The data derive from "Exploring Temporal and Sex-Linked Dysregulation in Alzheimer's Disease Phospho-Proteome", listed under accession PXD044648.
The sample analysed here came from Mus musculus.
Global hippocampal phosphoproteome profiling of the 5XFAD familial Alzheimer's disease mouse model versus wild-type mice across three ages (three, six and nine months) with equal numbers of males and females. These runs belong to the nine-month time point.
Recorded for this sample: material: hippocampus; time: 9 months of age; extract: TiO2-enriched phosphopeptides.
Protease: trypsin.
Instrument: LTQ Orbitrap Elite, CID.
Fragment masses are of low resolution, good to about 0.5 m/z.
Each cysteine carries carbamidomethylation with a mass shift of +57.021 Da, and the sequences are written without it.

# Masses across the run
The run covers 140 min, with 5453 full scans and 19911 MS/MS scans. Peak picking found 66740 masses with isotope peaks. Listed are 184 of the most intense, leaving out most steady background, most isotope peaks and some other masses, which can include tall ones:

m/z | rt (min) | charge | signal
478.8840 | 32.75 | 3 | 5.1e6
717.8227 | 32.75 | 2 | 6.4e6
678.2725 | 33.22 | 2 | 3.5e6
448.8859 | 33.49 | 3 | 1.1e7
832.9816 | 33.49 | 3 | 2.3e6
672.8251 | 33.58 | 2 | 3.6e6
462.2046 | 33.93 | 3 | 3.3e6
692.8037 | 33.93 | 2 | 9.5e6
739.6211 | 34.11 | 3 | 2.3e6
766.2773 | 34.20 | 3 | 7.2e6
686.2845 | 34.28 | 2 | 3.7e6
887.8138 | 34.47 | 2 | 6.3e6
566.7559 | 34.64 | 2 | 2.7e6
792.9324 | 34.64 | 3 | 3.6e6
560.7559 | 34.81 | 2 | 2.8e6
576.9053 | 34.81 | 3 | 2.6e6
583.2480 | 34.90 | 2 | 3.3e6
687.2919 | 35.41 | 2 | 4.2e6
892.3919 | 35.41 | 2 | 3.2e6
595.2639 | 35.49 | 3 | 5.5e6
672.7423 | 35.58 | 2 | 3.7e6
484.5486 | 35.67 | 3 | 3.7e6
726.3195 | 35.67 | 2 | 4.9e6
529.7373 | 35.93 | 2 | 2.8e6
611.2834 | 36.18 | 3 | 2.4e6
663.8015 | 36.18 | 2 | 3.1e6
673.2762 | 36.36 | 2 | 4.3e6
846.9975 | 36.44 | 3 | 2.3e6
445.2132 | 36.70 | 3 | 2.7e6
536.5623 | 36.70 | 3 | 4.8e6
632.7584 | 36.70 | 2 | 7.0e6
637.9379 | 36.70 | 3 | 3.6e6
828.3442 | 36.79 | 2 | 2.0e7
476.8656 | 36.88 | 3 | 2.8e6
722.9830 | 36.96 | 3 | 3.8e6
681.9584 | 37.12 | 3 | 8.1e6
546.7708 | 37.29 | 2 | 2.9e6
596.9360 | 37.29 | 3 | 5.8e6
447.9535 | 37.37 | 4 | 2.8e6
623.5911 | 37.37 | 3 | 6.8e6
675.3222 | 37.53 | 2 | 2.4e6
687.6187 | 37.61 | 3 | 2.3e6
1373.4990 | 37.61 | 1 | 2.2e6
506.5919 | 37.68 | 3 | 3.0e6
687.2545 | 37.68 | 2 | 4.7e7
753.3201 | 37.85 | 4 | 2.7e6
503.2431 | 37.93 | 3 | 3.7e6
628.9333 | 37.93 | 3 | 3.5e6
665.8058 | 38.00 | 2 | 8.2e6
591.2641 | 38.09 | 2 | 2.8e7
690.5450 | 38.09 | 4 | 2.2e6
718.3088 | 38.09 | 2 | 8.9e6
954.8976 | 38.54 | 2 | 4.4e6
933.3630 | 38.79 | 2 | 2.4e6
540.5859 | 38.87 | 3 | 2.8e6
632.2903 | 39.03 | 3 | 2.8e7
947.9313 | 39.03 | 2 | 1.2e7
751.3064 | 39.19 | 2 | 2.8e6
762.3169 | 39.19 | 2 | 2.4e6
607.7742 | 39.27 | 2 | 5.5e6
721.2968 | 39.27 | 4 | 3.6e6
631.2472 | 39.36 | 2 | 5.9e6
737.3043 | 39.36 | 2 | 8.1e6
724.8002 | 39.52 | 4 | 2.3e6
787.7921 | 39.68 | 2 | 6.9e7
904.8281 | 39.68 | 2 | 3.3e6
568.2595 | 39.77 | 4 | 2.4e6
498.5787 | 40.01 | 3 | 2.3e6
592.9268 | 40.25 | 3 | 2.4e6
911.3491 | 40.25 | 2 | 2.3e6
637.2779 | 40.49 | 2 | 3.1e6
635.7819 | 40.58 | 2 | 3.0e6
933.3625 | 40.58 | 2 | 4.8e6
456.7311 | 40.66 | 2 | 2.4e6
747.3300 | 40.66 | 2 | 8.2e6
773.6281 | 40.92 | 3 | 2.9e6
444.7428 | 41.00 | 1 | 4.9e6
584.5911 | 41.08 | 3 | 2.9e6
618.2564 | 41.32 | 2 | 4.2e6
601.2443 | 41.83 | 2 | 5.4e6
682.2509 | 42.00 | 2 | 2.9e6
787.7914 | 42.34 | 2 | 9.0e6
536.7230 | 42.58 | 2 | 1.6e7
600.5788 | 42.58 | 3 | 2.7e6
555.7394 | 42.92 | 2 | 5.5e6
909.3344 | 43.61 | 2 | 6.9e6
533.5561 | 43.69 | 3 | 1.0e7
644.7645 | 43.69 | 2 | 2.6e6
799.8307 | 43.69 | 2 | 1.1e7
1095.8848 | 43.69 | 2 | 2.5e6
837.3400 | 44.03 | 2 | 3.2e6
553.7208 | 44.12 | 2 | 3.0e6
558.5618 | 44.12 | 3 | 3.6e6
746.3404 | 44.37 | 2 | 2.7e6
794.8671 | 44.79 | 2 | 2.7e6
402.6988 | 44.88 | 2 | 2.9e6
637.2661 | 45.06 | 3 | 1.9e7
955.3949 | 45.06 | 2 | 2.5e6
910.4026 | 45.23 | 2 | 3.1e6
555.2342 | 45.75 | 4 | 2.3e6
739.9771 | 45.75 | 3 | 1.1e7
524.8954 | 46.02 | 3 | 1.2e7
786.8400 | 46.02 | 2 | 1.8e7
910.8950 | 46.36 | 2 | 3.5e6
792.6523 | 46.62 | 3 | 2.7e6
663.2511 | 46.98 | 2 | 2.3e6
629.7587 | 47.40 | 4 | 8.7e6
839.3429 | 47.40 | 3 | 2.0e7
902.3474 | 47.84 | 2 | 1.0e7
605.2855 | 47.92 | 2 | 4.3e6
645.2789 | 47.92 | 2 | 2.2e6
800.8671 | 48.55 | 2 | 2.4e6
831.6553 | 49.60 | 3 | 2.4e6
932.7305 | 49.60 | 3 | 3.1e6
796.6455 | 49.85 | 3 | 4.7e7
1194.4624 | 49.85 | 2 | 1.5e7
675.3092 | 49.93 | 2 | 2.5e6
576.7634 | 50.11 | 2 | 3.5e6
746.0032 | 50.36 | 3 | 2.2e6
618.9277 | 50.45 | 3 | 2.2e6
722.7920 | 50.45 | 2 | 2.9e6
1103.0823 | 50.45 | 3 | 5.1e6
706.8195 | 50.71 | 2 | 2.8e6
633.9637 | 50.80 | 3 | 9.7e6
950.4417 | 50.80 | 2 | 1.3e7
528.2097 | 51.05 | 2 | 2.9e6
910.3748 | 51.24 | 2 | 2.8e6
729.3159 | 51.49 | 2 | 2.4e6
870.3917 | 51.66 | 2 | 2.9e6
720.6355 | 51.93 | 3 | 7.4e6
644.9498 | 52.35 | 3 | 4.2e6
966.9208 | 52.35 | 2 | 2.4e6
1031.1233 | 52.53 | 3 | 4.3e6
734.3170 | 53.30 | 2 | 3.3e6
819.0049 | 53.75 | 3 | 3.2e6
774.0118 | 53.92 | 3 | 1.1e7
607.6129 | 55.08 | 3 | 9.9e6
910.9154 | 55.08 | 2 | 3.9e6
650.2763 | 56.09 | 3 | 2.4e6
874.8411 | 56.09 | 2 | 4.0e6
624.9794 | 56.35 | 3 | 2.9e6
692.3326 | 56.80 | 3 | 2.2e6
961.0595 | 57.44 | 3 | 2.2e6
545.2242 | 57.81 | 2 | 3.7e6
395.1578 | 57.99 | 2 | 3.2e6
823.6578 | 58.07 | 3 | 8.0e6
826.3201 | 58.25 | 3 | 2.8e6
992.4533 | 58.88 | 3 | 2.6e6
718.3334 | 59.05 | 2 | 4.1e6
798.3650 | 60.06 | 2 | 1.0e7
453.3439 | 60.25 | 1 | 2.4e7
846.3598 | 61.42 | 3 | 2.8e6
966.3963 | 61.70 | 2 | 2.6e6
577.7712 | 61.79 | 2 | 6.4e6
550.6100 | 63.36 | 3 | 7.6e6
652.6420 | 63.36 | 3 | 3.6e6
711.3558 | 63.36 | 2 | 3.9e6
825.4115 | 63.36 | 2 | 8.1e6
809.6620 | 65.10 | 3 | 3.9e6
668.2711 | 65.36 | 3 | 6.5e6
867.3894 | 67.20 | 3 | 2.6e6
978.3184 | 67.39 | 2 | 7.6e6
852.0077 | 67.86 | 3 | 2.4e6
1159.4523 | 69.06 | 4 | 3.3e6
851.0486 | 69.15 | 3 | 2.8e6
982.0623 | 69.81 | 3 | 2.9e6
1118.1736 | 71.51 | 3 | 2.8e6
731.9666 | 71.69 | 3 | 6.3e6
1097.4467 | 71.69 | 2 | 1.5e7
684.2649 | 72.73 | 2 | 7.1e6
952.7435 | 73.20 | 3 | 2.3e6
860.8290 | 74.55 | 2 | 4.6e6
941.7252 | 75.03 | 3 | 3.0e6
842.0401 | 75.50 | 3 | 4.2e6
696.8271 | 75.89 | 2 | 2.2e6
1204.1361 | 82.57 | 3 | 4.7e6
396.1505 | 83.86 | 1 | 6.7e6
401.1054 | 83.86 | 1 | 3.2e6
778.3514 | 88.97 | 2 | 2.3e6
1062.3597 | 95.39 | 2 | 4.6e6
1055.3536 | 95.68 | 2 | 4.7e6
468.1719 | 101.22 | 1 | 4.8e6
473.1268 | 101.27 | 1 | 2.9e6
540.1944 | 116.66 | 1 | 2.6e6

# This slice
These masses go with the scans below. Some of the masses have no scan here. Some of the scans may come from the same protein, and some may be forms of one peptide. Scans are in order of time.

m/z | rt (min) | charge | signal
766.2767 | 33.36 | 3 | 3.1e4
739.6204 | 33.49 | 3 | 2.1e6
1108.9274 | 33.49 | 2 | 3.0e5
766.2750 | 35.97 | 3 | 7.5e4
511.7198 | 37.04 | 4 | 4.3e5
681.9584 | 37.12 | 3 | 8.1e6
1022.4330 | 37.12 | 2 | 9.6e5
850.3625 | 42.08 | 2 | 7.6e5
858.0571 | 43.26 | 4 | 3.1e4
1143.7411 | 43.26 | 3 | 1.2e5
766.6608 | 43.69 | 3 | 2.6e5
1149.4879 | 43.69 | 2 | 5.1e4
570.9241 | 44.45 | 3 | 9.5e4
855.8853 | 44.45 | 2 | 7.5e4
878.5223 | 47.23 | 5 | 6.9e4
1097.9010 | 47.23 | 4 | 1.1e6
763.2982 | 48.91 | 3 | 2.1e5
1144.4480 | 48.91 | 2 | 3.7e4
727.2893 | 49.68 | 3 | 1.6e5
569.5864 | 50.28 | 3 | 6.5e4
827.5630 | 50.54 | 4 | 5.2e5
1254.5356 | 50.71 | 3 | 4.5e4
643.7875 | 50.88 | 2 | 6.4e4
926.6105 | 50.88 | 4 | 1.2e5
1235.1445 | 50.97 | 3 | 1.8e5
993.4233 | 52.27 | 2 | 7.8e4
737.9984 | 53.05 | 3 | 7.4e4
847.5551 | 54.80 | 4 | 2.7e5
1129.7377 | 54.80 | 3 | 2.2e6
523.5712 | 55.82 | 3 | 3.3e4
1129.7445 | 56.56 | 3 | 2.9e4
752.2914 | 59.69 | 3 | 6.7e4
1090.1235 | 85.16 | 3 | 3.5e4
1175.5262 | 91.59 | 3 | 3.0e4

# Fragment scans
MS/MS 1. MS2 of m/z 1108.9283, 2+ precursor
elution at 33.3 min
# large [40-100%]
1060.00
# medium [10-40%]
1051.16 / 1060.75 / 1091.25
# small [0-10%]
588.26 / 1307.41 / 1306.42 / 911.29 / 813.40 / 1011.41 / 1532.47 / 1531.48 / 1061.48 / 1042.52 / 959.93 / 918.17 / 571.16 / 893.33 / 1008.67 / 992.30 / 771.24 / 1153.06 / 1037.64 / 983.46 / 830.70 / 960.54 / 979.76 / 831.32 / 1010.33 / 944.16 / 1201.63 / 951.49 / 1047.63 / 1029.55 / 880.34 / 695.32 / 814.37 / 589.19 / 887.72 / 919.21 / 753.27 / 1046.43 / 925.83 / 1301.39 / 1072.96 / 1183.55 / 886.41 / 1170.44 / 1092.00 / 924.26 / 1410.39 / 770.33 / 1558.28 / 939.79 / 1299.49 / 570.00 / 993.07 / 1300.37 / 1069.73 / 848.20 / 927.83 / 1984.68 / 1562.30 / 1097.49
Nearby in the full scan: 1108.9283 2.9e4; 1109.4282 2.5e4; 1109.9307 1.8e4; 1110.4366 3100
Best hit: AEEEGGSEEEGSDRS[Phospho]PQESK, 95%
From: Neurofilament medium polypeptide (Nefm, P08553)
Ions assigned: 588.26 [y5], 911.29 [y7], 918.17 [b9], 1306.42 [b13], 571.16 [y5-NH3], 813.40 [y7-H3PO4], 893.33 [y7-H2O], 1201.63 [y11-H3PO4], 830.70 [y16-H3PO4²⁺], 959.93 [y18-H3PO4²⁺], 771.24 [b8-H2O], 1531.48 [b15-H3PO4], 1060.00 [parent-H3PO4²⁺], 589.19 [y5 M+1], 814.37 [y7-H3PO4 M+1], 919.21 [b9 M+1], 1307.41 [b13 M+1], 1532.47 [b15-H3PO4 M+1]

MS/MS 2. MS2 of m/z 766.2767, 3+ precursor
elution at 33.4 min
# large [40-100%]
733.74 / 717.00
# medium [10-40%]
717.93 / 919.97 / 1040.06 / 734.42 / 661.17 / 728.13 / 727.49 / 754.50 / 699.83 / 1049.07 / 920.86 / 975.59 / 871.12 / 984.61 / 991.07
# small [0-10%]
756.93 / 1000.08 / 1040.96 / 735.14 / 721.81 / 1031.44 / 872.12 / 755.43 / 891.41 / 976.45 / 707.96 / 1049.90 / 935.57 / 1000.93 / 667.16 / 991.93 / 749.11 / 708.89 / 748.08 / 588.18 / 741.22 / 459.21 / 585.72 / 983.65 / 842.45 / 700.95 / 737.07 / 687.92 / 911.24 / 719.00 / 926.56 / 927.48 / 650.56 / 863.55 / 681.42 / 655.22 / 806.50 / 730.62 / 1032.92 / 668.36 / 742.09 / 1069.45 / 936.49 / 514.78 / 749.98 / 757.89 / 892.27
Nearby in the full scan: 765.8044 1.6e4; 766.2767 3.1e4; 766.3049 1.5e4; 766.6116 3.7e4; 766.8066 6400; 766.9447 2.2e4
Best hit: AEEEGGS[Phospho]EEEGSDRS[Phospho]PQESK, 65%; else AEEEGGS[Phospho]EEEGSDRSPQES[Phospho]K, 20%; else AEEEGGSEEEGS[Phospho]DRS[Phospho]PQESK, 5%
From: Neurofilament medium polypeptide (Nefm, P08553)
Ions assigned (first sequence): 588.18 [y5], 891.41 [y15²⁺], 919.97 [y16²⁺], 984.61 [y17²⁺], 1049.07 [y18²⁺], 699.83 [y18³⁺], 459.21 [b4], 871.12 [y16-H3PO4²⁺], 975.59 [y17-H2O²⁺], 1000.08 [y18-H3PO4²⁺], 1040.06 [y18-H2O²⁺], 806.50 [b15-H3PO4²⁺], 983.65 [b18-H3PO4²⁺], 733.74 [parent-H3PO4³⁺]

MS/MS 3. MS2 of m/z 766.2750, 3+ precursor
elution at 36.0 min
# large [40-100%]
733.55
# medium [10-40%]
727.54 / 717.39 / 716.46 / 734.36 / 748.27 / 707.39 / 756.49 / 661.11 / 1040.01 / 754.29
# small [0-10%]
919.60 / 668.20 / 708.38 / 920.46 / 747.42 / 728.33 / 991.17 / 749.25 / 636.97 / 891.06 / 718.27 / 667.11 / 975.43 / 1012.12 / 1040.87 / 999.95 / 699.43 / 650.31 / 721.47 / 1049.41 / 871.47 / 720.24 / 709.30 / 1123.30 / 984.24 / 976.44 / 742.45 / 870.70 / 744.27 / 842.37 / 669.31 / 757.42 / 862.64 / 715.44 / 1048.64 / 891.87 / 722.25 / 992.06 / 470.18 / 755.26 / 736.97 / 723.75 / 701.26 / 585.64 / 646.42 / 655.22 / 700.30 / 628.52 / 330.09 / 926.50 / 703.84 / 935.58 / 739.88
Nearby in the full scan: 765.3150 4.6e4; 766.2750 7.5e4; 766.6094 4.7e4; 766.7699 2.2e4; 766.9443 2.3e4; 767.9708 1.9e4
Best hit: AEEEGGS[Phospho]EEEGSDRSPQES[Phospho]K, 55%; else AEEEGGS[Phospho]EEEGSDRS[Phospho]PQESK, 30%
From: Neurofilament medium polypeptide (Nefm, P08553)
Ions assigned (first sequence): 668.20 [y5], 330.09 [b3], 842.37 [y15-H3PO4²⁺], 999.95 [y18-H3PO4²⁺], 1040.01 [y18-H2O²⁺], 733.55 [parent-H3PO4³⁺], 669.31 [y5 M+1]

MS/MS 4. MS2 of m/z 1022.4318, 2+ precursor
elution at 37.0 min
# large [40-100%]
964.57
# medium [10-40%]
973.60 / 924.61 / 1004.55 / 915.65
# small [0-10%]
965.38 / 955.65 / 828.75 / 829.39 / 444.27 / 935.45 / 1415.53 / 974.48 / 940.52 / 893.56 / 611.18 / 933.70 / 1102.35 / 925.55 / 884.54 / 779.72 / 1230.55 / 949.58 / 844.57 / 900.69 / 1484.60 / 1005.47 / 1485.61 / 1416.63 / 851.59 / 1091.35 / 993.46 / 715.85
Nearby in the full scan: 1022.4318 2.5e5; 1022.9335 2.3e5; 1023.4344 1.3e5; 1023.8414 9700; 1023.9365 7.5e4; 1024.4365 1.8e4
Best hit: EEEPEAEKS[Phospho]PVKS[Phospho]PEAK, 99%
From: Neurofilament medium polypeptide (Nefm, P08553)
Ions assigned: 444.27 [y4], 935.45 [y8], 828.75 [y14²⁺], 1004.55 [y9-H3PO4], 1091.35 [b9-H2O], 1415.53 [b12-H2O], 973.60 [parent-H3PO4²⁺], 1005.47 [y9-H3PO4 M+1]

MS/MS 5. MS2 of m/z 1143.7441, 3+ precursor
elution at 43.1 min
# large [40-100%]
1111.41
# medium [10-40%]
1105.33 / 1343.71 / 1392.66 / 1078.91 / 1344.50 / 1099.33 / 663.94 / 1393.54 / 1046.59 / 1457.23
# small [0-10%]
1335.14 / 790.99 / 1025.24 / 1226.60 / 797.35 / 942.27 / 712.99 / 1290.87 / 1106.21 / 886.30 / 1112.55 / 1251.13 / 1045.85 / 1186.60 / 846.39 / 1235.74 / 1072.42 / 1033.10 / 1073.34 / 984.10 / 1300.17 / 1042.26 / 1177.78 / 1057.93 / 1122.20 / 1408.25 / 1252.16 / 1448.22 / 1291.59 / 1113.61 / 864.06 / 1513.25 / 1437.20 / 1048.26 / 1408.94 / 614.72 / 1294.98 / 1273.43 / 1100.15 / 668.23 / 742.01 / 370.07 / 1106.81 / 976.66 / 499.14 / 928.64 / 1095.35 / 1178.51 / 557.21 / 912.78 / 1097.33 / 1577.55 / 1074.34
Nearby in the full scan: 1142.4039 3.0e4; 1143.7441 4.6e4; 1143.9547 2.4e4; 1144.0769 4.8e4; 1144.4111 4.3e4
Best hit: EEEEEGQEEEEEEDEGVKS[Phospho]DQAEEGGS[Phospho]EK, 99%
From: Neurofilament medium polypeptide (Nefm, P08553)
Ions assigned: 557.21 [y5], 886.30 [y8], 790.99 [y14²⁺], 912.78 [y16²⁺], 1300.17 [y22²⁺], 1392.66 [y24²⁺], 1457.23 [y25²⁺], 1437.20 [b24²⁺], 668.23 [y6-H2O], 797.35 [y7-H2O], 663.94 [y12-H3PO4²⁺], 742.01 [y14-H3PO4²⁺], 864.06 [y16-H3PO4²⁺], 1122.20 [y20-H3PO4²⁺], 1186.60 [y21-H3PO4²⁺], 1226.60 [y21-H2O²⁺], 1251.13 [y22-H3PO4²⁺], 1343.71 [y24-H3PO4²⁺], 1408.25 [y25-H3PO4²⁺], 1025.24 [y27-H3PO4³⁺], 370.07 [b3-H2O], 499.14 [b4-H2O], 942.27 [b8-H2O], 1072.42 [b9-NH3], 1111.41 [parent-H3PO4³⁺]

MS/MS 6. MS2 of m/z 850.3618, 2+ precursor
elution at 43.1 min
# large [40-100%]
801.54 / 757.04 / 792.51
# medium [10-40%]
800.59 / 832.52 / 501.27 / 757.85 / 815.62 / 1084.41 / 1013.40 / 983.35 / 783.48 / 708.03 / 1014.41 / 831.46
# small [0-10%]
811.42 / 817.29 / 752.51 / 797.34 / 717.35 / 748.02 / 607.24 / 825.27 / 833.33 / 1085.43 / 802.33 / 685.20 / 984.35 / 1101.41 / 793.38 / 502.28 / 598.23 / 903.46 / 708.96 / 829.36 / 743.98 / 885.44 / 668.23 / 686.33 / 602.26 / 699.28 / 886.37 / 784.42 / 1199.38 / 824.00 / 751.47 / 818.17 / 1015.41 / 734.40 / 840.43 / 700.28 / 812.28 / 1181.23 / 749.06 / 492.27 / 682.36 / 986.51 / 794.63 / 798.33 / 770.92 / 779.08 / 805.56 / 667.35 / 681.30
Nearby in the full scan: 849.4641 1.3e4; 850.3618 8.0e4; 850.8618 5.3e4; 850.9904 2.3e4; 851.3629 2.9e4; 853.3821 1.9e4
Best hit: VDNSSLTGES[Phospho]EPQTR, 80%; else VDNSSLT[Phospho]GESEPQTR, 10%; else something else, 10%
From: Sodium/potassium-transporting ATPase subunit alpha-3 (Atp1a3, Q6PIC6) (or a close relative)
Ions assigned (first sequence): 501.27 [y4], 797.34 [y6], 983.35 [y8], 1084.41 [y9], 717.35 [b7], 903.46 [b9], 1199.38 [b11], 986.51 [y9-H3PO4], 598.23 [b6-H2O], 1101.41 [b11-H3PO4], 801.54 [parent-H3PO4²⁺], 502.28 [y4 M+1], 798.33 [y6 M+1], 984.35 [y8 M+1], 1085.43 [y9 M+1]

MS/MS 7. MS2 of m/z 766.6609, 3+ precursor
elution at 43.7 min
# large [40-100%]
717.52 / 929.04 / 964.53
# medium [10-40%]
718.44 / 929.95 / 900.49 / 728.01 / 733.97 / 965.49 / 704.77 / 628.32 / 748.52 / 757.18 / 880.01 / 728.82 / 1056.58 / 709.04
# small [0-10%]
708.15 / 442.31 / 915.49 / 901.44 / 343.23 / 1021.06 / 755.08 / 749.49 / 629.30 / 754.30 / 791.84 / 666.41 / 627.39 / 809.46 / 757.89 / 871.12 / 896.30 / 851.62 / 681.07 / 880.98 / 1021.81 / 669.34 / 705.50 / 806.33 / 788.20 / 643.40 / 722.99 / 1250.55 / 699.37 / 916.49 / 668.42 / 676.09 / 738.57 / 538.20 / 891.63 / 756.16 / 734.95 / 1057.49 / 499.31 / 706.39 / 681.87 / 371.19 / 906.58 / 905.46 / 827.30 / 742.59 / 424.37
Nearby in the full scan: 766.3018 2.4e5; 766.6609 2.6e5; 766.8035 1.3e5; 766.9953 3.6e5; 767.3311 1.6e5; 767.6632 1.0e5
Best hit: VSALAGPSSDDENEEES[Phospho]KPEK, 65%; else VSALAGPS[Phospho]SDDENEEESKPEK, 15%; else VSALAGPSS[Phospho]DDENEEESKPEK, 10%
From: E3 ubiquitin-protein ligase HECTD1 (Hectd1, Q69ZR2)
Ions assigned (first sequence): 668.42 [y5], 900.49 [y15²⁺], 929.04 [y16²⁺], 964.53 [y17²⁺], 1021.06 [y18²⁺], 1056.58 [y19²⁺], 704.77 [y19³⁺], 371.19 [b4], 442.31 [b5], 499.31 [b6], 699.37 [y6-H3PO4], 880.01 [y16-H3PO4²⁺], 915.49 [y17-H3PO4²⁺]

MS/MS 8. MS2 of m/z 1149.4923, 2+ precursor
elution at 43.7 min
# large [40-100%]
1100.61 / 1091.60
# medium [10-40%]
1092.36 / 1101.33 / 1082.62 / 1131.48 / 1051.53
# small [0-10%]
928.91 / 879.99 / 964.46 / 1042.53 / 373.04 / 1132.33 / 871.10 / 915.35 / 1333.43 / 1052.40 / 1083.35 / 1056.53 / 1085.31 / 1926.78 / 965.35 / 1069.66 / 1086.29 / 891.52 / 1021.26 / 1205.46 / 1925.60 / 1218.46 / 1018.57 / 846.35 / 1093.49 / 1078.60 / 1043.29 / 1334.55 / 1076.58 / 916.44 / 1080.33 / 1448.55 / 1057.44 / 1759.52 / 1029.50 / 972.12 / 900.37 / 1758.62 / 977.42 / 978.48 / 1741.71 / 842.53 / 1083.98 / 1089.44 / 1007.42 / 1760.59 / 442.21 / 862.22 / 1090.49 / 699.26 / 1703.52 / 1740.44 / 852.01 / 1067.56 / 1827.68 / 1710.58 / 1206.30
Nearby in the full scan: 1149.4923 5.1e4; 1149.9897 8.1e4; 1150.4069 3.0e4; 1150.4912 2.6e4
Best hit: VSALAGPS[Phospho]SDDENEEESKPEK, 60%; else VSALAGPSS[Phospho]DDENEEESKPEK, 40%
From: E3 ubiquitin-protein ligase HECTD1 (Hectd1, Q69ZR2)
Ions assigned (first sequence): 373.04 [y3], 846.35 [y7], 1089.44 [y9], 1218.46 [y10], 1333.43 [y11], 1448.55 [y12], 928.91 [y16²⁺], 964.46 [y17²⁺], 1056.53 [y19²⁺], 1080.33 [b11], 1710.58 [b16], 1925.60 [b18], 1758.62 [y16-H3PO4], 879.99 [y16-H3PO4²⁺], 915.35 [y17-H3PO4²⁺], 1827.68 [b18-H3PO4], 1100.61 [parent-H3PO4²⁺], 1334.55 [y11 M+1], 1759.52 [y16-H3PO4 M+1], 1926.78 [b18 M+1]

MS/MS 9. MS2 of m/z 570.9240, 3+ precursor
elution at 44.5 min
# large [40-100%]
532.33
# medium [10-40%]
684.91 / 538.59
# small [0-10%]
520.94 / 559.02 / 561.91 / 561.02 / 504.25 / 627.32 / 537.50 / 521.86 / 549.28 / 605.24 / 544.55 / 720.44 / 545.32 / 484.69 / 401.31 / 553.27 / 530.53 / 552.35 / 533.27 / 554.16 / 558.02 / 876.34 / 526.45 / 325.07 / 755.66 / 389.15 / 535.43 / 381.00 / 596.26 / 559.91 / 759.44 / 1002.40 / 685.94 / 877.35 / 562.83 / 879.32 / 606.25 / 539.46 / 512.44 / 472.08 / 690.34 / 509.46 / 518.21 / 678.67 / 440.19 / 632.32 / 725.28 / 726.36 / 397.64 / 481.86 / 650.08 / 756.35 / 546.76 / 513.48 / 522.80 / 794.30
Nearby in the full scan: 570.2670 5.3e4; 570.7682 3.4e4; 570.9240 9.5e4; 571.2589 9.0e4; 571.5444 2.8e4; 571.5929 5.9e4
Best hit: EAAADRES[Phospho]PVSEEIK, 99%
From: Lysosomal cholesterol signaling protein (Gpr155, A2AWR3)
Ions assigned: 389.15 [y3], 605.24 [y5], 401.31 [y7²⁺], 484.69 [y8²⁺], 549.28 [y9²⁺], 627.32 [y10²⁺], 684.91 [y11²⁺], 720.44 [y12²⁺], 325.07 [b4-H2O], 538.59 [parent-H3PO4³⁺], 606.25 [y5 M+1]

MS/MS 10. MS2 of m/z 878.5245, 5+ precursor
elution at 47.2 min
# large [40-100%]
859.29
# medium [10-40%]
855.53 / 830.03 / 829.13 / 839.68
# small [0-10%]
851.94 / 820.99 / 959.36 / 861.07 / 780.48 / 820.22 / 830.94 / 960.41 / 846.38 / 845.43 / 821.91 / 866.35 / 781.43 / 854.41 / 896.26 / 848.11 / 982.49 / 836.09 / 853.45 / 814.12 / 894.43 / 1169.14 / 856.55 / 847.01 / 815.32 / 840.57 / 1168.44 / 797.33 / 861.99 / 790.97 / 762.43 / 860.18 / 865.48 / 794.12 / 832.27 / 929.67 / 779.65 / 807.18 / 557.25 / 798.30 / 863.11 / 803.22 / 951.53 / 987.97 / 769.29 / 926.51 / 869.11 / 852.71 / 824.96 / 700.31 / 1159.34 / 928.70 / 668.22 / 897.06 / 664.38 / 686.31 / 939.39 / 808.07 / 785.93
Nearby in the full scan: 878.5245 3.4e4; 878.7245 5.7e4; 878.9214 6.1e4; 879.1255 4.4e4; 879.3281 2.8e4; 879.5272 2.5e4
Best hit: EEEEEGEKEEEEEGQEEEEEEDEGVKS[Phospho]DQAEEGGS[Phospho]EK, 90%
From: Neurofilament medium polypeptide (Nefm, P08553)
Ions assigned: 557.25 [y5], 855.53 [y15²⁺], 832.27 [b7], 859.29 [parent-H3PO4⁵⁺]

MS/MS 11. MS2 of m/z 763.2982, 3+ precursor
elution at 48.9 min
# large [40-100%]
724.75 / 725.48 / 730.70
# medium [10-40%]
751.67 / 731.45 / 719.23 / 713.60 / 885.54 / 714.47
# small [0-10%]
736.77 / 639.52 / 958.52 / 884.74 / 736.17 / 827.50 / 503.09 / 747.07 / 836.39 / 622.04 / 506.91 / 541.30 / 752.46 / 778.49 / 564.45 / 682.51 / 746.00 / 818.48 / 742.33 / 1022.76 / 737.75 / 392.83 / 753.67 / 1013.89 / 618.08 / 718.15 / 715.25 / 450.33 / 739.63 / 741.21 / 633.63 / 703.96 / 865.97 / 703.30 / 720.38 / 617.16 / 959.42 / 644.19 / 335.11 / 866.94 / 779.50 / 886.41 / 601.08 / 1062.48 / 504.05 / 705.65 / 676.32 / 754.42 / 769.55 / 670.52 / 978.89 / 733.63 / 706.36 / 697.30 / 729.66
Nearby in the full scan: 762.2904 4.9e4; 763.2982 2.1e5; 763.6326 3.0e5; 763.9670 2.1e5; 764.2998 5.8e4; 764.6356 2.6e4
Best hit: QDEM[Oxidation]DES[Phospho]DDDLDDKPSPIK, 99%
From: Arf-GAP with SH3 domain, ANK repeat and PH domain-containing protein 1 (Asap1, Q9QWY8)
Ions assigned: 541.30 [y5], 506.91 [y9²⁺], 564.45 [y10²⁺], 622.04 [y11²⁺], 827.50 [y14²⁺], 884.74 [y15²⁺], 958.52 [y16²⁺], 639.52 [y16³⁺], 778.49 [y14-H3PO4²⁺], 617.16 [b5-H2O], 703.96 [b12-H3PO4²⁺], 736.17 [a6], 730.70 [parent-H3PO4³⁺]

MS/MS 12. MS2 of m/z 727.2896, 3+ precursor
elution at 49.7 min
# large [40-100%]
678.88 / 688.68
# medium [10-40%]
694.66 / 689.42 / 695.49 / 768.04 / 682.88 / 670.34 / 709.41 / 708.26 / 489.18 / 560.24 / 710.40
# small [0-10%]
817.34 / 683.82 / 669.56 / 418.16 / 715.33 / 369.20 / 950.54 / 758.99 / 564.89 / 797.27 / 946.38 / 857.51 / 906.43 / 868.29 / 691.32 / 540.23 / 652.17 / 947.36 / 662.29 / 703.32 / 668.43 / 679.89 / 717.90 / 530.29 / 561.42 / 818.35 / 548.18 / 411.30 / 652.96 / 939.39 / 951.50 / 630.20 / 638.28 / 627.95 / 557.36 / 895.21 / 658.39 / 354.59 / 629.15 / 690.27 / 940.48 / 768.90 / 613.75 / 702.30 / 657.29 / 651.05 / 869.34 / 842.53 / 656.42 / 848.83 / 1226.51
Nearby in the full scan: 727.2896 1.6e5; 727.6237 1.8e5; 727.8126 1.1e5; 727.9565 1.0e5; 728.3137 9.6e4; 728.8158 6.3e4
Best hit: [Acetyl]-AS[Phospho]PTSPGPEGGACT[Phospho]PQNPPR, 50%; else [Acetyl]-ASPTS[Phospho]PGPEGGACT[Phospho]PQNPPR, 30%; else something else, 20%
From: Isoform 2 of Ankyrin-2 (Ank2, Q8C8R3-2)
Ions assigned (first sequence): 369.20 [y3], 708.26 [y6], 950.54 [y18²⁺], 817.34 [b8], 946.38 [b9], 540.23 [y10-H3PO4²⁺], 548.18 [b5-H2O], 702.30 [b7-H2O], 857.51 [b17-H3PO4²⁺], 694.66 [parent-H3PO4³⁺], 818.35 [b8 M+1], 947.36 [b9 M+1]

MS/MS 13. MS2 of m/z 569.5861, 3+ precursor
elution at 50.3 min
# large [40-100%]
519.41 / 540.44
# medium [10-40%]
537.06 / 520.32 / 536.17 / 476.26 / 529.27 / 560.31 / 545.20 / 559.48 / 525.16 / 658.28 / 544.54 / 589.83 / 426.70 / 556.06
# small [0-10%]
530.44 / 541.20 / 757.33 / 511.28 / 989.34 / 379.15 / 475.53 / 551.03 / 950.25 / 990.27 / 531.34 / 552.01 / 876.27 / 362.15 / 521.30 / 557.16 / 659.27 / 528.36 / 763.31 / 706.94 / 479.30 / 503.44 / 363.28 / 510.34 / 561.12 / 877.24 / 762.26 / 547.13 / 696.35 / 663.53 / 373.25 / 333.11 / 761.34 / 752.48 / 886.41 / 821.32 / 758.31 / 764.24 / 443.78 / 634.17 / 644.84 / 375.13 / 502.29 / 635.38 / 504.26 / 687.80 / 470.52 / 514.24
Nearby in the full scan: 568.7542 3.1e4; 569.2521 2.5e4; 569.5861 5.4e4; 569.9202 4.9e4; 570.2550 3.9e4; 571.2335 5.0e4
Best hit: GS[Phospho]GHPAYAEVEPVGEK, 99%
From: Plexin domain-containing protein 2 (Plxdc2, Q9DC11)
Ions assigned: 333.11 [y3], 529.27 [y5], 658.28 [y6], 757.33 [y7], 886.41 [y8], 479.30 [y9²⁺], 821.32 [b8], 950.25 [b9], 525.16 [b10²⁺], 589.83 [b11²⁺], 511.28 [y5-H2O], 362.15 [b8-H3PO4²⁺], 426.70 [b9-H3PO4²⁺], 540.44 [b11-H3PO4²⁺], 537.06 [parent-H3PO4³⁺], 530.44 [y5 M+1], 659.27 [y6 M+1], 758.31 [y7 M+1]

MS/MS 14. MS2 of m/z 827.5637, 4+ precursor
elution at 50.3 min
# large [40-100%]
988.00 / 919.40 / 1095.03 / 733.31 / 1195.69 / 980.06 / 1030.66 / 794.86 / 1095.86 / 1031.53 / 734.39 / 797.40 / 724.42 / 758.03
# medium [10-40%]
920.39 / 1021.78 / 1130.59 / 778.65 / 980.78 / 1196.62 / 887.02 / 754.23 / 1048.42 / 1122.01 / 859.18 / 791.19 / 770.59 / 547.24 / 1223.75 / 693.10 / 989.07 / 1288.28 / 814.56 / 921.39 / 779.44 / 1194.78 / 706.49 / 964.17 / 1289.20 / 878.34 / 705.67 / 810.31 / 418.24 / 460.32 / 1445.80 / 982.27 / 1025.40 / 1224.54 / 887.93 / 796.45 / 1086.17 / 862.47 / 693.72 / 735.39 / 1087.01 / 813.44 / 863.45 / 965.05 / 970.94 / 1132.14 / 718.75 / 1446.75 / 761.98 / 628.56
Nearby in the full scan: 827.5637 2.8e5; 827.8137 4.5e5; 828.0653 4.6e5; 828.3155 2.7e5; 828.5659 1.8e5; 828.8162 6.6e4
Best hit: EGSS[Phospho]EKDEGEQEEEEGETEAEGEGEEAEAK, 45%; else EGS[Phospho]SEKDEGEQEEEEGETEAEGEGEEAEAK, 45%
From: Neurofilament medium polypeptide (Nefm, P08553)
Ions assigned (first sequence): 418.24 [y4], 547.24 [y5], 733.31 [y7], 862.47 [y8], 919.40 [y9], 460.32 [y9²⁺], 1048.42 [y10], 758.03 [b13²⁺], 887.02 [b15²⁺], 980.06 [b17²⁺], 1030.66 [b18²⁺], 1095.03 [b19²⁺], 1130.59 [b20²⁺], 1194.78 [b21²⁺], 1223.75 [b22²⁺], 1288.28 [b23²⁺], 1445.80 [b26²⁺], 982.27 [b9-NH3], 970.94 [b17-H2O²⁺], 813.44 [b7 or b14-H2O²⁺], 920.39 [y9 M+1]

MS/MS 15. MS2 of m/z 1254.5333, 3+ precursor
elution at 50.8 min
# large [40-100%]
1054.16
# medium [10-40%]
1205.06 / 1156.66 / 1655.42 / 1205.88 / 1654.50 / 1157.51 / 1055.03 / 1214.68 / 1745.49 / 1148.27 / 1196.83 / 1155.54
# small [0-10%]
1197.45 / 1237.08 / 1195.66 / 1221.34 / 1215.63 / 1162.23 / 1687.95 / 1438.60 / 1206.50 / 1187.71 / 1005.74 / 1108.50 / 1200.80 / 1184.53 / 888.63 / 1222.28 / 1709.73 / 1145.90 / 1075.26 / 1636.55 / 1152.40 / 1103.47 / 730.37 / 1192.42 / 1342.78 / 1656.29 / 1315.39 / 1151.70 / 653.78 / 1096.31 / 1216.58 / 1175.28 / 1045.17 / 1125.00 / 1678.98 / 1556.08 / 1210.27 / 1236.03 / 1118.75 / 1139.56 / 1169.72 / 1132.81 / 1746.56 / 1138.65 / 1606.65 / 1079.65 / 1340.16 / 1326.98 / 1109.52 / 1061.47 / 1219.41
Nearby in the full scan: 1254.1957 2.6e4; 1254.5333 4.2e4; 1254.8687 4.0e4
Best hit: EGAEPGGS[Phospho]EGDEATASEPPDAQGAQQPAASSASASAAAPR via the M+1 peak, 80%; else EGAEPGGSEGDEAT[Phospho]ASEPPDAQGAQQPAASSASASAAAPR via the M+1 peak, 5%
From: Coiled-coil domain-containing protein 177 (Ccdc177, Q3UHB8)
Ions assigned (first sequence): 730.37 [y8], 888.63 [y10], 1214.68 [y14], 1342.78 [y15], 1005.74 [y22²⁺], 1054.16 [y23²⁺], 1118.75 [y24²⁺], 1162.23 [y25²⁺], 1687.95 [y36²⁺], 1195.66 [b12], 1438.60 [b15], 1654.50 [b17], 1210.27 [b25²⁺], 1745.49 [b38²⁺], 1636.55 [b17-H2O], 1061.47 [b23-H3PO4²⁺], 1197.45 [y26²⁺ or y14-NH3], 1215.63 [y14 M+1], 1655.42 [b17 M+1]

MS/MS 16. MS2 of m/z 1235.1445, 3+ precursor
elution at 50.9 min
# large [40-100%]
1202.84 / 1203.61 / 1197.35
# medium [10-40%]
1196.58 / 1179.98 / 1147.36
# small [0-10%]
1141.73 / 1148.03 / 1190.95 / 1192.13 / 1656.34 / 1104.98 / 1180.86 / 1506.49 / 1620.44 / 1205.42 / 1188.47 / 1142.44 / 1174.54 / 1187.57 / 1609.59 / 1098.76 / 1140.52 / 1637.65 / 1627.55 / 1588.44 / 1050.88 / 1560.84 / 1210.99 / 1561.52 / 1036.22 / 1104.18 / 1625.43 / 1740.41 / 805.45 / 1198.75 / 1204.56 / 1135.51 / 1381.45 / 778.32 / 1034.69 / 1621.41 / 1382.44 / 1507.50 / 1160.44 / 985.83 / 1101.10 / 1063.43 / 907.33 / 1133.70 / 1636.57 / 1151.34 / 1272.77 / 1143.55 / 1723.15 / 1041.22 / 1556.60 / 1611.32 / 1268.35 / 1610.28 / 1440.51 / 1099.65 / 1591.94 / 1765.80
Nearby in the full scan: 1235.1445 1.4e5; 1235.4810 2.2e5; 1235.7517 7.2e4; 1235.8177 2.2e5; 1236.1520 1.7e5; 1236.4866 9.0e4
Best hit: S[Phospho]PEAKEEEEEGEKEEEEEGQEEEEEEDEGVK, 90%
From: Neurofilament medium polypeptide (Nefm, P08553)
Ions assigned: 1506.49 [y13], 1620.44 [y27²⁺], 1147.36 [y29³⁺], 1174.54 [y10-H2O], 1197.35 [b11-H3PO4], 1050.88 [b18-H3PO4²⁺], 1627.55 [b27-H2O²⁺], 1202.84 [parent-H3PO4³⁺], 1507.50 [y13 M+1]

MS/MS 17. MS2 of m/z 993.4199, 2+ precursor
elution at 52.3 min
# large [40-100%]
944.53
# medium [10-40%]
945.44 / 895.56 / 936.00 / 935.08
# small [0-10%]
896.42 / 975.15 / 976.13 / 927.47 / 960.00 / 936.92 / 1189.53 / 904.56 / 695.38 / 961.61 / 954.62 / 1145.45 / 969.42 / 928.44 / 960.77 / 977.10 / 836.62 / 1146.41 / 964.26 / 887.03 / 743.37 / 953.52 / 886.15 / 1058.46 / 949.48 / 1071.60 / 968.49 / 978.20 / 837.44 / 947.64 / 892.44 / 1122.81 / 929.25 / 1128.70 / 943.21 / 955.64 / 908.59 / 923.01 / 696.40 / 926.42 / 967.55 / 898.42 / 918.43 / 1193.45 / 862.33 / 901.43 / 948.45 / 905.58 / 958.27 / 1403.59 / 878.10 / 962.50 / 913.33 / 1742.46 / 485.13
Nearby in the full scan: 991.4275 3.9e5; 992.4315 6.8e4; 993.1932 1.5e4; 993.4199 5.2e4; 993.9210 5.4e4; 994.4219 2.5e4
Best hit: IASETHS[Phospho]EGSEYEELPK, 30%; else IAS[Phospho]ETHSEGSEYEELPK, 20%; else IASETHSEGS[Phospho]EYEELPK, 15%; else IASETHSEGSEY[Phospho]EELPK, 15%; else something else, 20%
From: Proline-rich coiled-coil 2B (Prrc2b, F8WHT3), if the peptide is right
Ions assigned (first sequence): 935.08 [b8], 944.53 [parent-H3PO4²⁺]

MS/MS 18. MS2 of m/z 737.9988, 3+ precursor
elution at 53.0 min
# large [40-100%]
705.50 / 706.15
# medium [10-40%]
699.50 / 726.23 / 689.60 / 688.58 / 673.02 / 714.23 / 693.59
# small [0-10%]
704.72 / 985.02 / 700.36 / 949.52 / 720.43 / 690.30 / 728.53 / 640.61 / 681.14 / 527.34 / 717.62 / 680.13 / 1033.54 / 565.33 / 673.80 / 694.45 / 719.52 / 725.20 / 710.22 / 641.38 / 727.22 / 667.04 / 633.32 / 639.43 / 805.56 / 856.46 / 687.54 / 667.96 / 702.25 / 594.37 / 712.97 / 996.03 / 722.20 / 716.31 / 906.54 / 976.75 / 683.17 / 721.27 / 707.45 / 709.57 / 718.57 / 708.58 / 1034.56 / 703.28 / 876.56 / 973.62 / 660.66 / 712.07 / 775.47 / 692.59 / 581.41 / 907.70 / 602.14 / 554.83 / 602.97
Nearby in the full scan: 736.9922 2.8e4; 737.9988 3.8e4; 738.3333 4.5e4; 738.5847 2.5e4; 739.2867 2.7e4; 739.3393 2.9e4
Best hit: SRPS[Phospho]SDLNNSTLQS[Phospho]PAHLK, 30%; else SRPSS[Phospho]DLNNSTLQS[Phospho]PAHLK, 25%; else S[Phospho]RPSSDLNNSTLQS[Phospho]PAHLK, 15%; else something else, 30%
From: Serine/threonine-protein kinase MARK1 (Mark1, Q8VHJ5), if the peptide is right
Ions assigned (first sequence): 565.33 [y5], 973.62 [y8], 985.02 [y17²⁺], 710.22 [b6], 689.60 [b18³⁺], 714.23 [y6-H2O], 775.47 [b14-H3PO4²⁺], 705.50 [parent-H3PO4³⁺]

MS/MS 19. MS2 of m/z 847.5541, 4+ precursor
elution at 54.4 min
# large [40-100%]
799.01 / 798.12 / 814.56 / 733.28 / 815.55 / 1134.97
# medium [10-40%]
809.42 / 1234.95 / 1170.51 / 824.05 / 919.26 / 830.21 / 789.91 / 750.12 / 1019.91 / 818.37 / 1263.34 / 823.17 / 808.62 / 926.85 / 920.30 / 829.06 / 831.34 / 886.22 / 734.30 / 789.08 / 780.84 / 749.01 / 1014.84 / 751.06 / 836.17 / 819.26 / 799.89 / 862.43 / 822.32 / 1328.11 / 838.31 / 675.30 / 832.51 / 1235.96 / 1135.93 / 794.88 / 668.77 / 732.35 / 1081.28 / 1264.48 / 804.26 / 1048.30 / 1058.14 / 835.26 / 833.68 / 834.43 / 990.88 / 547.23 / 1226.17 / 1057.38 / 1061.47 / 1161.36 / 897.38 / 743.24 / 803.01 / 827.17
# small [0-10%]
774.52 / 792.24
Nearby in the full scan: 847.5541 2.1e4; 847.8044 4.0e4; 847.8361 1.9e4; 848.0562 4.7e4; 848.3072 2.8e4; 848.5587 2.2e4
Best hit: EGS[Phospho]S[Phospho]EKDEGEQEEEEGETEAEGEGEEAEAK, 85%; else something else, 15%
From: Neurofilament medium polypeptide (Nefm, P08553)
Ions assigned: 547.23 [y5], 733.28 [y7], 919.26 [y9], 1048.30 [y10], 897.38 [y17²⁺], 668.77 [b11²⁺], 798.12 [b13²⁺], 926.85 [b15²⁺], 1019.91 [b17²⁺], 1134.97 [b19²⁺], 1170.51 [b20²⁺], 1234.95 [b21²⁺], 1263.34 [b22²⁺], 1328.11 [b23²⁺], 749.01 [b13-H3PO4²⁺], 862.43 [y8 or b14²⁺], 823.17 [parent-H3PO4⁴⁺], 734.30 [y7 M+1], 920.30 [y9 M+1]

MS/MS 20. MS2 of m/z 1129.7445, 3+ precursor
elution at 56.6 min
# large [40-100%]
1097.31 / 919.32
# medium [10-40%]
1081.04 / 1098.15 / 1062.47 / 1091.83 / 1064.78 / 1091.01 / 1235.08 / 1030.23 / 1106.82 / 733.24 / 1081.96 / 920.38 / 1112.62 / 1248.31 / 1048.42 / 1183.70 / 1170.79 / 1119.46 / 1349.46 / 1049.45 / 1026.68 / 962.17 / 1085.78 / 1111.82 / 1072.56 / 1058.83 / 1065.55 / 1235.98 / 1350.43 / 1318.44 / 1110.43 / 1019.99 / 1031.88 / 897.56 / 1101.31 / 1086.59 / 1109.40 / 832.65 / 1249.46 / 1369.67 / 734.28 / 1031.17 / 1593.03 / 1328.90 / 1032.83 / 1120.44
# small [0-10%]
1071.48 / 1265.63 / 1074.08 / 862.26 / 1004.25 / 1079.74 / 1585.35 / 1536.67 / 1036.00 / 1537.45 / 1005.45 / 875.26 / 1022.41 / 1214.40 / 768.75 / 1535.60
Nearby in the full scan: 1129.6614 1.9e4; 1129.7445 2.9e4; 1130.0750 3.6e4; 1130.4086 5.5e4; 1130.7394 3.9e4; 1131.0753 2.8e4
Same neutral mass as scan 19, in a different charge state, but 2 min later. Shared peaks include scan 19's b17²⁺, b20²⁺, b21²⁺, y7, y9, y10 and y17²⁺.
Best hit: EGS[Phospho]S[Phospho]EKDEGEQEEEEGETEAEGEGEEAEAK, 90%
From: Neurofilament medium polypeptide (Nefm, P08553)
Ions assigned: 733.24 [y7], 862.26 [y8], 919.32 [y9], 1048.42 [y10], 1119.46 [y11], 1349.46 [y13], 1535.60 [y15], 768.75 [y15²⁺], 897.56 [y17²⁺], 1026.68 [y19²⁺], 1183.70 [y22²⁺], 1369.67 [y25²⁺], 1019.99 [b17²⁺], 1170.79 [b20²⁺], 1235.08 [b21²⁺], 1085.78 [b19-H3PO4²⁺], 1214.40 [b22-H3PO4²⁺], 1536.67 [b28-H3PO4²⁺], 1248.31 [y12 or y23²⁺], 1097.31 [parent-H3PO4³⁺], 734.28 [y7 M+1], 920.38 [y9 M+1], 1120.44 [y11 M+1], 1350.43 [y13 M+1]

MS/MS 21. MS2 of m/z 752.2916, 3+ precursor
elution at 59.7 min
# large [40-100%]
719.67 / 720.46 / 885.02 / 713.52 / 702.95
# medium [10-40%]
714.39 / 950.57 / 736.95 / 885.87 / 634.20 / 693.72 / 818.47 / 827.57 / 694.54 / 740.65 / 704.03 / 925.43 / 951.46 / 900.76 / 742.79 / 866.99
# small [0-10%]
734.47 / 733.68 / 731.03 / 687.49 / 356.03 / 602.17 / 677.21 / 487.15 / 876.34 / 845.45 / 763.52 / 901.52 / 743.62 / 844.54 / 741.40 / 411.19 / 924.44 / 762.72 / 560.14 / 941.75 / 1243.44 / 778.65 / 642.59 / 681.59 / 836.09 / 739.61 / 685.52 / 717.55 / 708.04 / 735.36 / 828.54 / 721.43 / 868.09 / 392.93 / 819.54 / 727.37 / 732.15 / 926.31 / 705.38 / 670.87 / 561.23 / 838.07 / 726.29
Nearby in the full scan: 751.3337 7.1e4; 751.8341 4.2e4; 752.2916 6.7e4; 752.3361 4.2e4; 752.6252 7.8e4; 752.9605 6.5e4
Best hit: [Gln->pyro-Glu]-QDEMDESDDDLDDKPS[Phospho]PIK, 80%; else [Gln->pyro-Glu]-QDEMDES[Phospho]DDDLDDKPSPIK, 10%
From: Arf-GAP with SH3 domain, ANK repeat and PH domain-containing protein 1 (Asap1, Q9QWY8)
Ions assigned (first sequence): 827.57 [y14²⁺], 885.02 [y15²⁺], 950.57 [y16²⁺], 634.20 [y16³⁺], 677.21 [y17³⁺], 356.03 [b3], 487.15 [b4], 602.17 [b5], 731.03 [b6], 778.65 [y14-H3PO4²⁺], 836.09 [y15-H3PO4²⁺], 687.49 [b12-H2O²⁺], 900.76 [b16-H3PO4²⁺], 719.67 [parent-H3PO4³⁺], 732.15 [b6 M+1]

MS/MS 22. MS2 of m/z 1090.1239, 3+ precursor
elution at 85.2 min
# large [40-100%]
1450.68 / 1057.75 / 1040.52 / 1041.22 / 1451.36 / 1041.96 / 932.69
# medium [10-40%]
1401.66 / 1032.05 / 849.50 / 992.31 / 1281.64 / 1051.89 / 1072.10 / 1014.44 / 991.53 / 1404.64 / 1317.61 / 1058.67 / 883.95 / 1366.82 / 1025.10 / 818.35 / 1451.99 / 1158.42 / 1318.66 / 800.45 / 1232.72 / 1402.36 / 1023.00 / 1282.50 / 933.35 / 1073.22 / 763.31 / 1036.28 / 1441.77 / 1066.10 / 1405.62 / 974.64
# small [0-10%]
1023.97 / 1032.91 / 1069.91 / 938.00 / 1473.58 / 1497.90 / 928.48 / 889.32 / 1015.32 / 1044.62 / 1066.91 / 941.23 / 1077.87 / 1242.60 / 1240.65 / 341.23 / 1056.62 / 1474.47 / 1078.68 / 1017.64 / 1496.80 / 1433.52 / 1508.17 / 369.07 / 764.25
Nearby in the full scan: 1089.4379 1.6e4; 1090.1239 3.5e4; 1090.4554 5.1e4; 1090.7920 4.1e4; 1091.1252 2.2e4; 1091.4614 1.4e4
Best hit: AALIPAGLSDGQFYS[Phospho]PPESEAGS[Phospho]EEEAEEK, 85%; else something else, 15%
From: STARD3 N-terminal-like protein (Stard3nl, Q9DCI3)
Ions assigned: 1158.42 [y10], 849.50 [y15²⁺], 932.69 [y16²⁺], 1014.44 [y17²⁺], 1281.64 [y22²⁺], 1366.82 [y24²⁺], 1402.36 [y25²⁺], 1450.68 [y26²⁺], 369.07 [b4], 1404.64 [b14], 991.53 [b19²⁺], 800.45 [y15-H3PO4²⁺], 1232.72 [y22-H3PO4²⁺], 1317.61 [y24-H3PO4²⁺], 1441.77 [y26-H2O²⁺], 341.23 [a4], 1057.75 [parent-H3PO4³⁺]

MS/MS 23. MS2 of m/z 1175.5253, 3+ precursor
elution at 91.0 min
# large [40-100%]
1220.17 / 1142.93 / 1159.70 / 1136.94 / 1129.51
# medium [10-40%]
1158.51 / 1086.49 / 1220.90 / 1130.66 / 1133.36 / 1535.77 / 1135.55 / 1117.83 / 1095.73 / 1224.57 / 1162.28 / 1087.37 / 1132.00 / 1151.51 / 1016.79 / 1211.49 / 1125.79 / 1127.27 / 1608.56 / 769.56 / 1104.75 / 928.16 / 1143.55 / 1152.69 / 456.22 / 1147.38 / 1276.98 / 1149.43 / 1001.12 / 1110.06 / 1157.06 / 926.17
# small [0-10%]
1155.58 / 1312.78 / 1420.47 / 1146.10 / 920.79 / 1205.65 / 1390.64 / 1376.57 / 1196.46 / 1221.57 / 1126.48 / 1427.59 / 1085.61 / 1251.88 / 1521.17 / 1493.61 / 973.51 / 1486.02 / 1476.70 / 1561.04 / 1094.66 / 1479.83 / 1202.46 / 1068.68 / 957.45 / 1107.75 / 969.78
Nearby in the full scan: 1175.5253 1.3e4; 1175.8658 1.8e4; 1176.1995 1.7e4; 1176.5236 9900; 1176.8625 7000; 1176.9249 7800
Best hit: LQCDVEDIIT[Phospho]PEPETS[Phospho]PPFPDLSSQLPPSR, 70%; else LQCDVEDIIT[Phospho]PEPET[Phospho]SPPFPDLSSQLPPSR, 10%; else LQCDVEDIIT[Phospho]PEPETSPPFPDLSS[Phospho]QLPPSR, 5%; else something else, 15%
From: Syntaxin-binding protein 5-like (Stxbp5l, Q5DQR4)
Ions assigned (first sequence): 456.22 [y4], 1196.46 [y11], 769.56 [y14²⁺], 1016.79 [y18²⁺], 1129.51 [y20²⁺], 1220.17 [y21²⁺], 1276.98 [y22²⁺], 1390.64 [y24²⁺], 973.51 [b8], 1086.49 [b9], 1493.61 [b12], 1068.68 [b9-H2O], 1476.70 [b12-NH3], 1486.02 [b26-H3PO4²⁺], 1142.93 [parent-H3PO4³⁺], 1087.37 [b9 M+1]

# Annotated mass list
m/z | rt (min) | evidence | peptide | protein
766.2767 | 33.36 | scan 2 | AEEEGGS[Phospho]EEEGSDRS[Phospho]PQESK (site uncertain) | Nefm
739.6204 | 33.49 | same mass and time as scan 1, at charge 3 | AEEEGGSEEEGSDRS[Phospho]PQESK | Nefm
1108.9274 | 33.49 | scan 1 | AEEEGGSEEEGSDRS[Phospho]PQESK | Nefm
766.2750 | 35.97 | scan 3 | AEEEGGS[Phospho]EEEGSDRSPQES[Phospho]K (site uncertain) | Nefm
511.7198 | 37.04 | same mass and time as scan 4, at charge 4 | EEEPEAEKS[Phospho]PVKS[Phospho]PEAK | Nefm
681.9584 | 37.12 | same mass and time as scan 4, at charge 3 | EEEPEAEKS[Phospho]PVKS[Phospho]PEAK | Nefm
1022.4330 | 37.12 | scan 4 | EEEPEAEKS[Phospho]PVKS[Phospho]PEAK | Nefm
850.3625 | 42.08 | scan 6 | VDNSSLTGES[Phospho]EPQTR (site uncertain) | Atp1a3 (or a close relative)
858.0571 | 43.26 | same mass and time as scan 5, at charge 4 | EEEEEGQEEEEEEDEGVKS[Phospho]DQAEEGGS[Phospho]EK | Nefm
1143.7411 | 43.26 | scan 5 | EEEEEGQEEEEEEDEGVKS[Phospho]DQAEEGGS[Phospho]EK | Nefm
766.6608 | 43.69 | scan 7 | VSALAGPSSDDENEEES[Phospho]KPEK (site uncertain) | Hectd1
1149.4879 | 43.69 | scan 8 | VSALAGPS[Phospho]SDDENEEESKPEK (site uncertain) | Hectd1
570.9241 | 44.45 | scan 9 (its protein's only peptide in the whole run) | EAAADRES[Phospho]PVSEEIK | Gpr155 (rests on one peptide)
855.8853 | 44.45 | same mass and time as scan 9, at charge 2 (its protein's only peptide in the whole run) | EAAADRES[Phospho]PVSEEIK | Gpr155 (rests on one peptide)
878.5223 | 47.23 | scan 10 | EEEEEGEKEEEEEGQEEEEEEDEGVKS[Phospho]DQAEEGGS[Phospho]EK | Nefm
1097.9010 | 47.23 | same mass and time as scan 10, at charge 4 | EEEEEGEKEEEEEGQEEEEEEDEGVKS[Phospho]DQAEEGGS[Phospho]EK | Nefm
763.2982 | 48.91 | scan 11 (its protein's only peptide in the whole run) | QDEM[Oxidation]DES[Phospho]DDDLDDKPSPIK | Asap1 (rests on one peptide)
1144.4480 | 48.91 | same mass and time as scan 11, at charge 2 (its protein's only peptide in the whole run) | QDEM[Oxidation]DES[Phospho]DDDLDDKPSPIK | Asap1 (rests on one peptide)
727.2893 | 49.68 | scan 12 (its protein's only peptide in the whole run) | [Acetyl]-AS[Phospho]PTSPGPEGGACT[Phospho]PQNPPR (site uncertain) | Ank2 (rests on one peptide)
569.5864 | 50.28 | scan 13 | GS[Phospho]GHPAYAEVEPVGEK | Plxdc2
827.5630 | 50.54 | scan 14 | EGSS[Phospho]EKDEGEQEEEEGETEAEGEGEEAEAK (site uncertain) | Nefm
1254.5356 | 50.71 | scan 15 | EGAEPGGS[Phospho]EGDEATASEPPDAQGAQQPAASSASASAAAPR via the M+1 peak (site uncertain) | Ccdc177
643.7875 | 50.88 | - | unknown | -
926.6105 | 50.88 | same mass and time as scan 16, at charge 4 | S[Phospho]PEAKEEEEEGEKEEEEEGQEEEEEEDEGVK | Nefm
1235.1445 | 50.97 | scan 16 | S[Phospho]PEAKEEEEEGEKEEEEEGQEEEEEEDEGVK | Nefm
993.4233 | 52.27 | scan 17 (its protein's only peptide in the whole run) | IASETHS[Phospho]EGSEYEELPK (only a guess) | Prrc2b, if the peptide is right (rests on one peptide)
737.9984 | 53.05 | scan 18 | SRPS[Phospho]SDLNNSTLQS[Phospho]PAHLK (only a guess) | Mark1, if the peptide is right
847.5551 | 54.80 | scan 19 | EGS[Phospho]S[Phospho]EKDEGEQEEEEGETEAEGEGEEAEAK | Nefm
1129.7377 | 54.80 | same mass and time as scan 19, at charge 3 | EGS[Phospho]S[Phospho]EKDEGEQEEEEGETEAEGEGEEAEAK | Nefm
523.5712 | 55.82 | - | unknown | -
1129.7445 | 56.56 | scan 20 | EGS[Phospho]S[Phospho]EKDEGEQEEEEGETEAEGEGEEAEAK | Nefm
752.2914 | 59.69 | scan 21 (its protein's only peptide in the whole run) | [Gln->pyro-Glu]-QDEMDESDDDLDDKPS[Phospho]PIK (site uncertain) | Asap1 (rests on one peptide)
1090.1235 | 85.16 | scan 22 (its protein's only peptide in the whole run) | AALIPAGLSDGQFYS[Phospho]PPESEAGS[Phospho]EEEAEEK | Stard3nl (rests on one peptide)
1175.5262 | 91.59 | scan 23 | LQCDVEDIIT[Phospho]PEPETS[Phospho]PPFPDLSSQLPPSR (site uncertain) | Stxbp5l

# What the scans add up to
- Scans 1, 2, 3, 4, 5, 10, 14, 16, 19 and 20: 6 peptides of Neurofilament medium polypeptide (Nefm, P08553). These scans cover residues 494-577 and 709-728 of its 848 residues.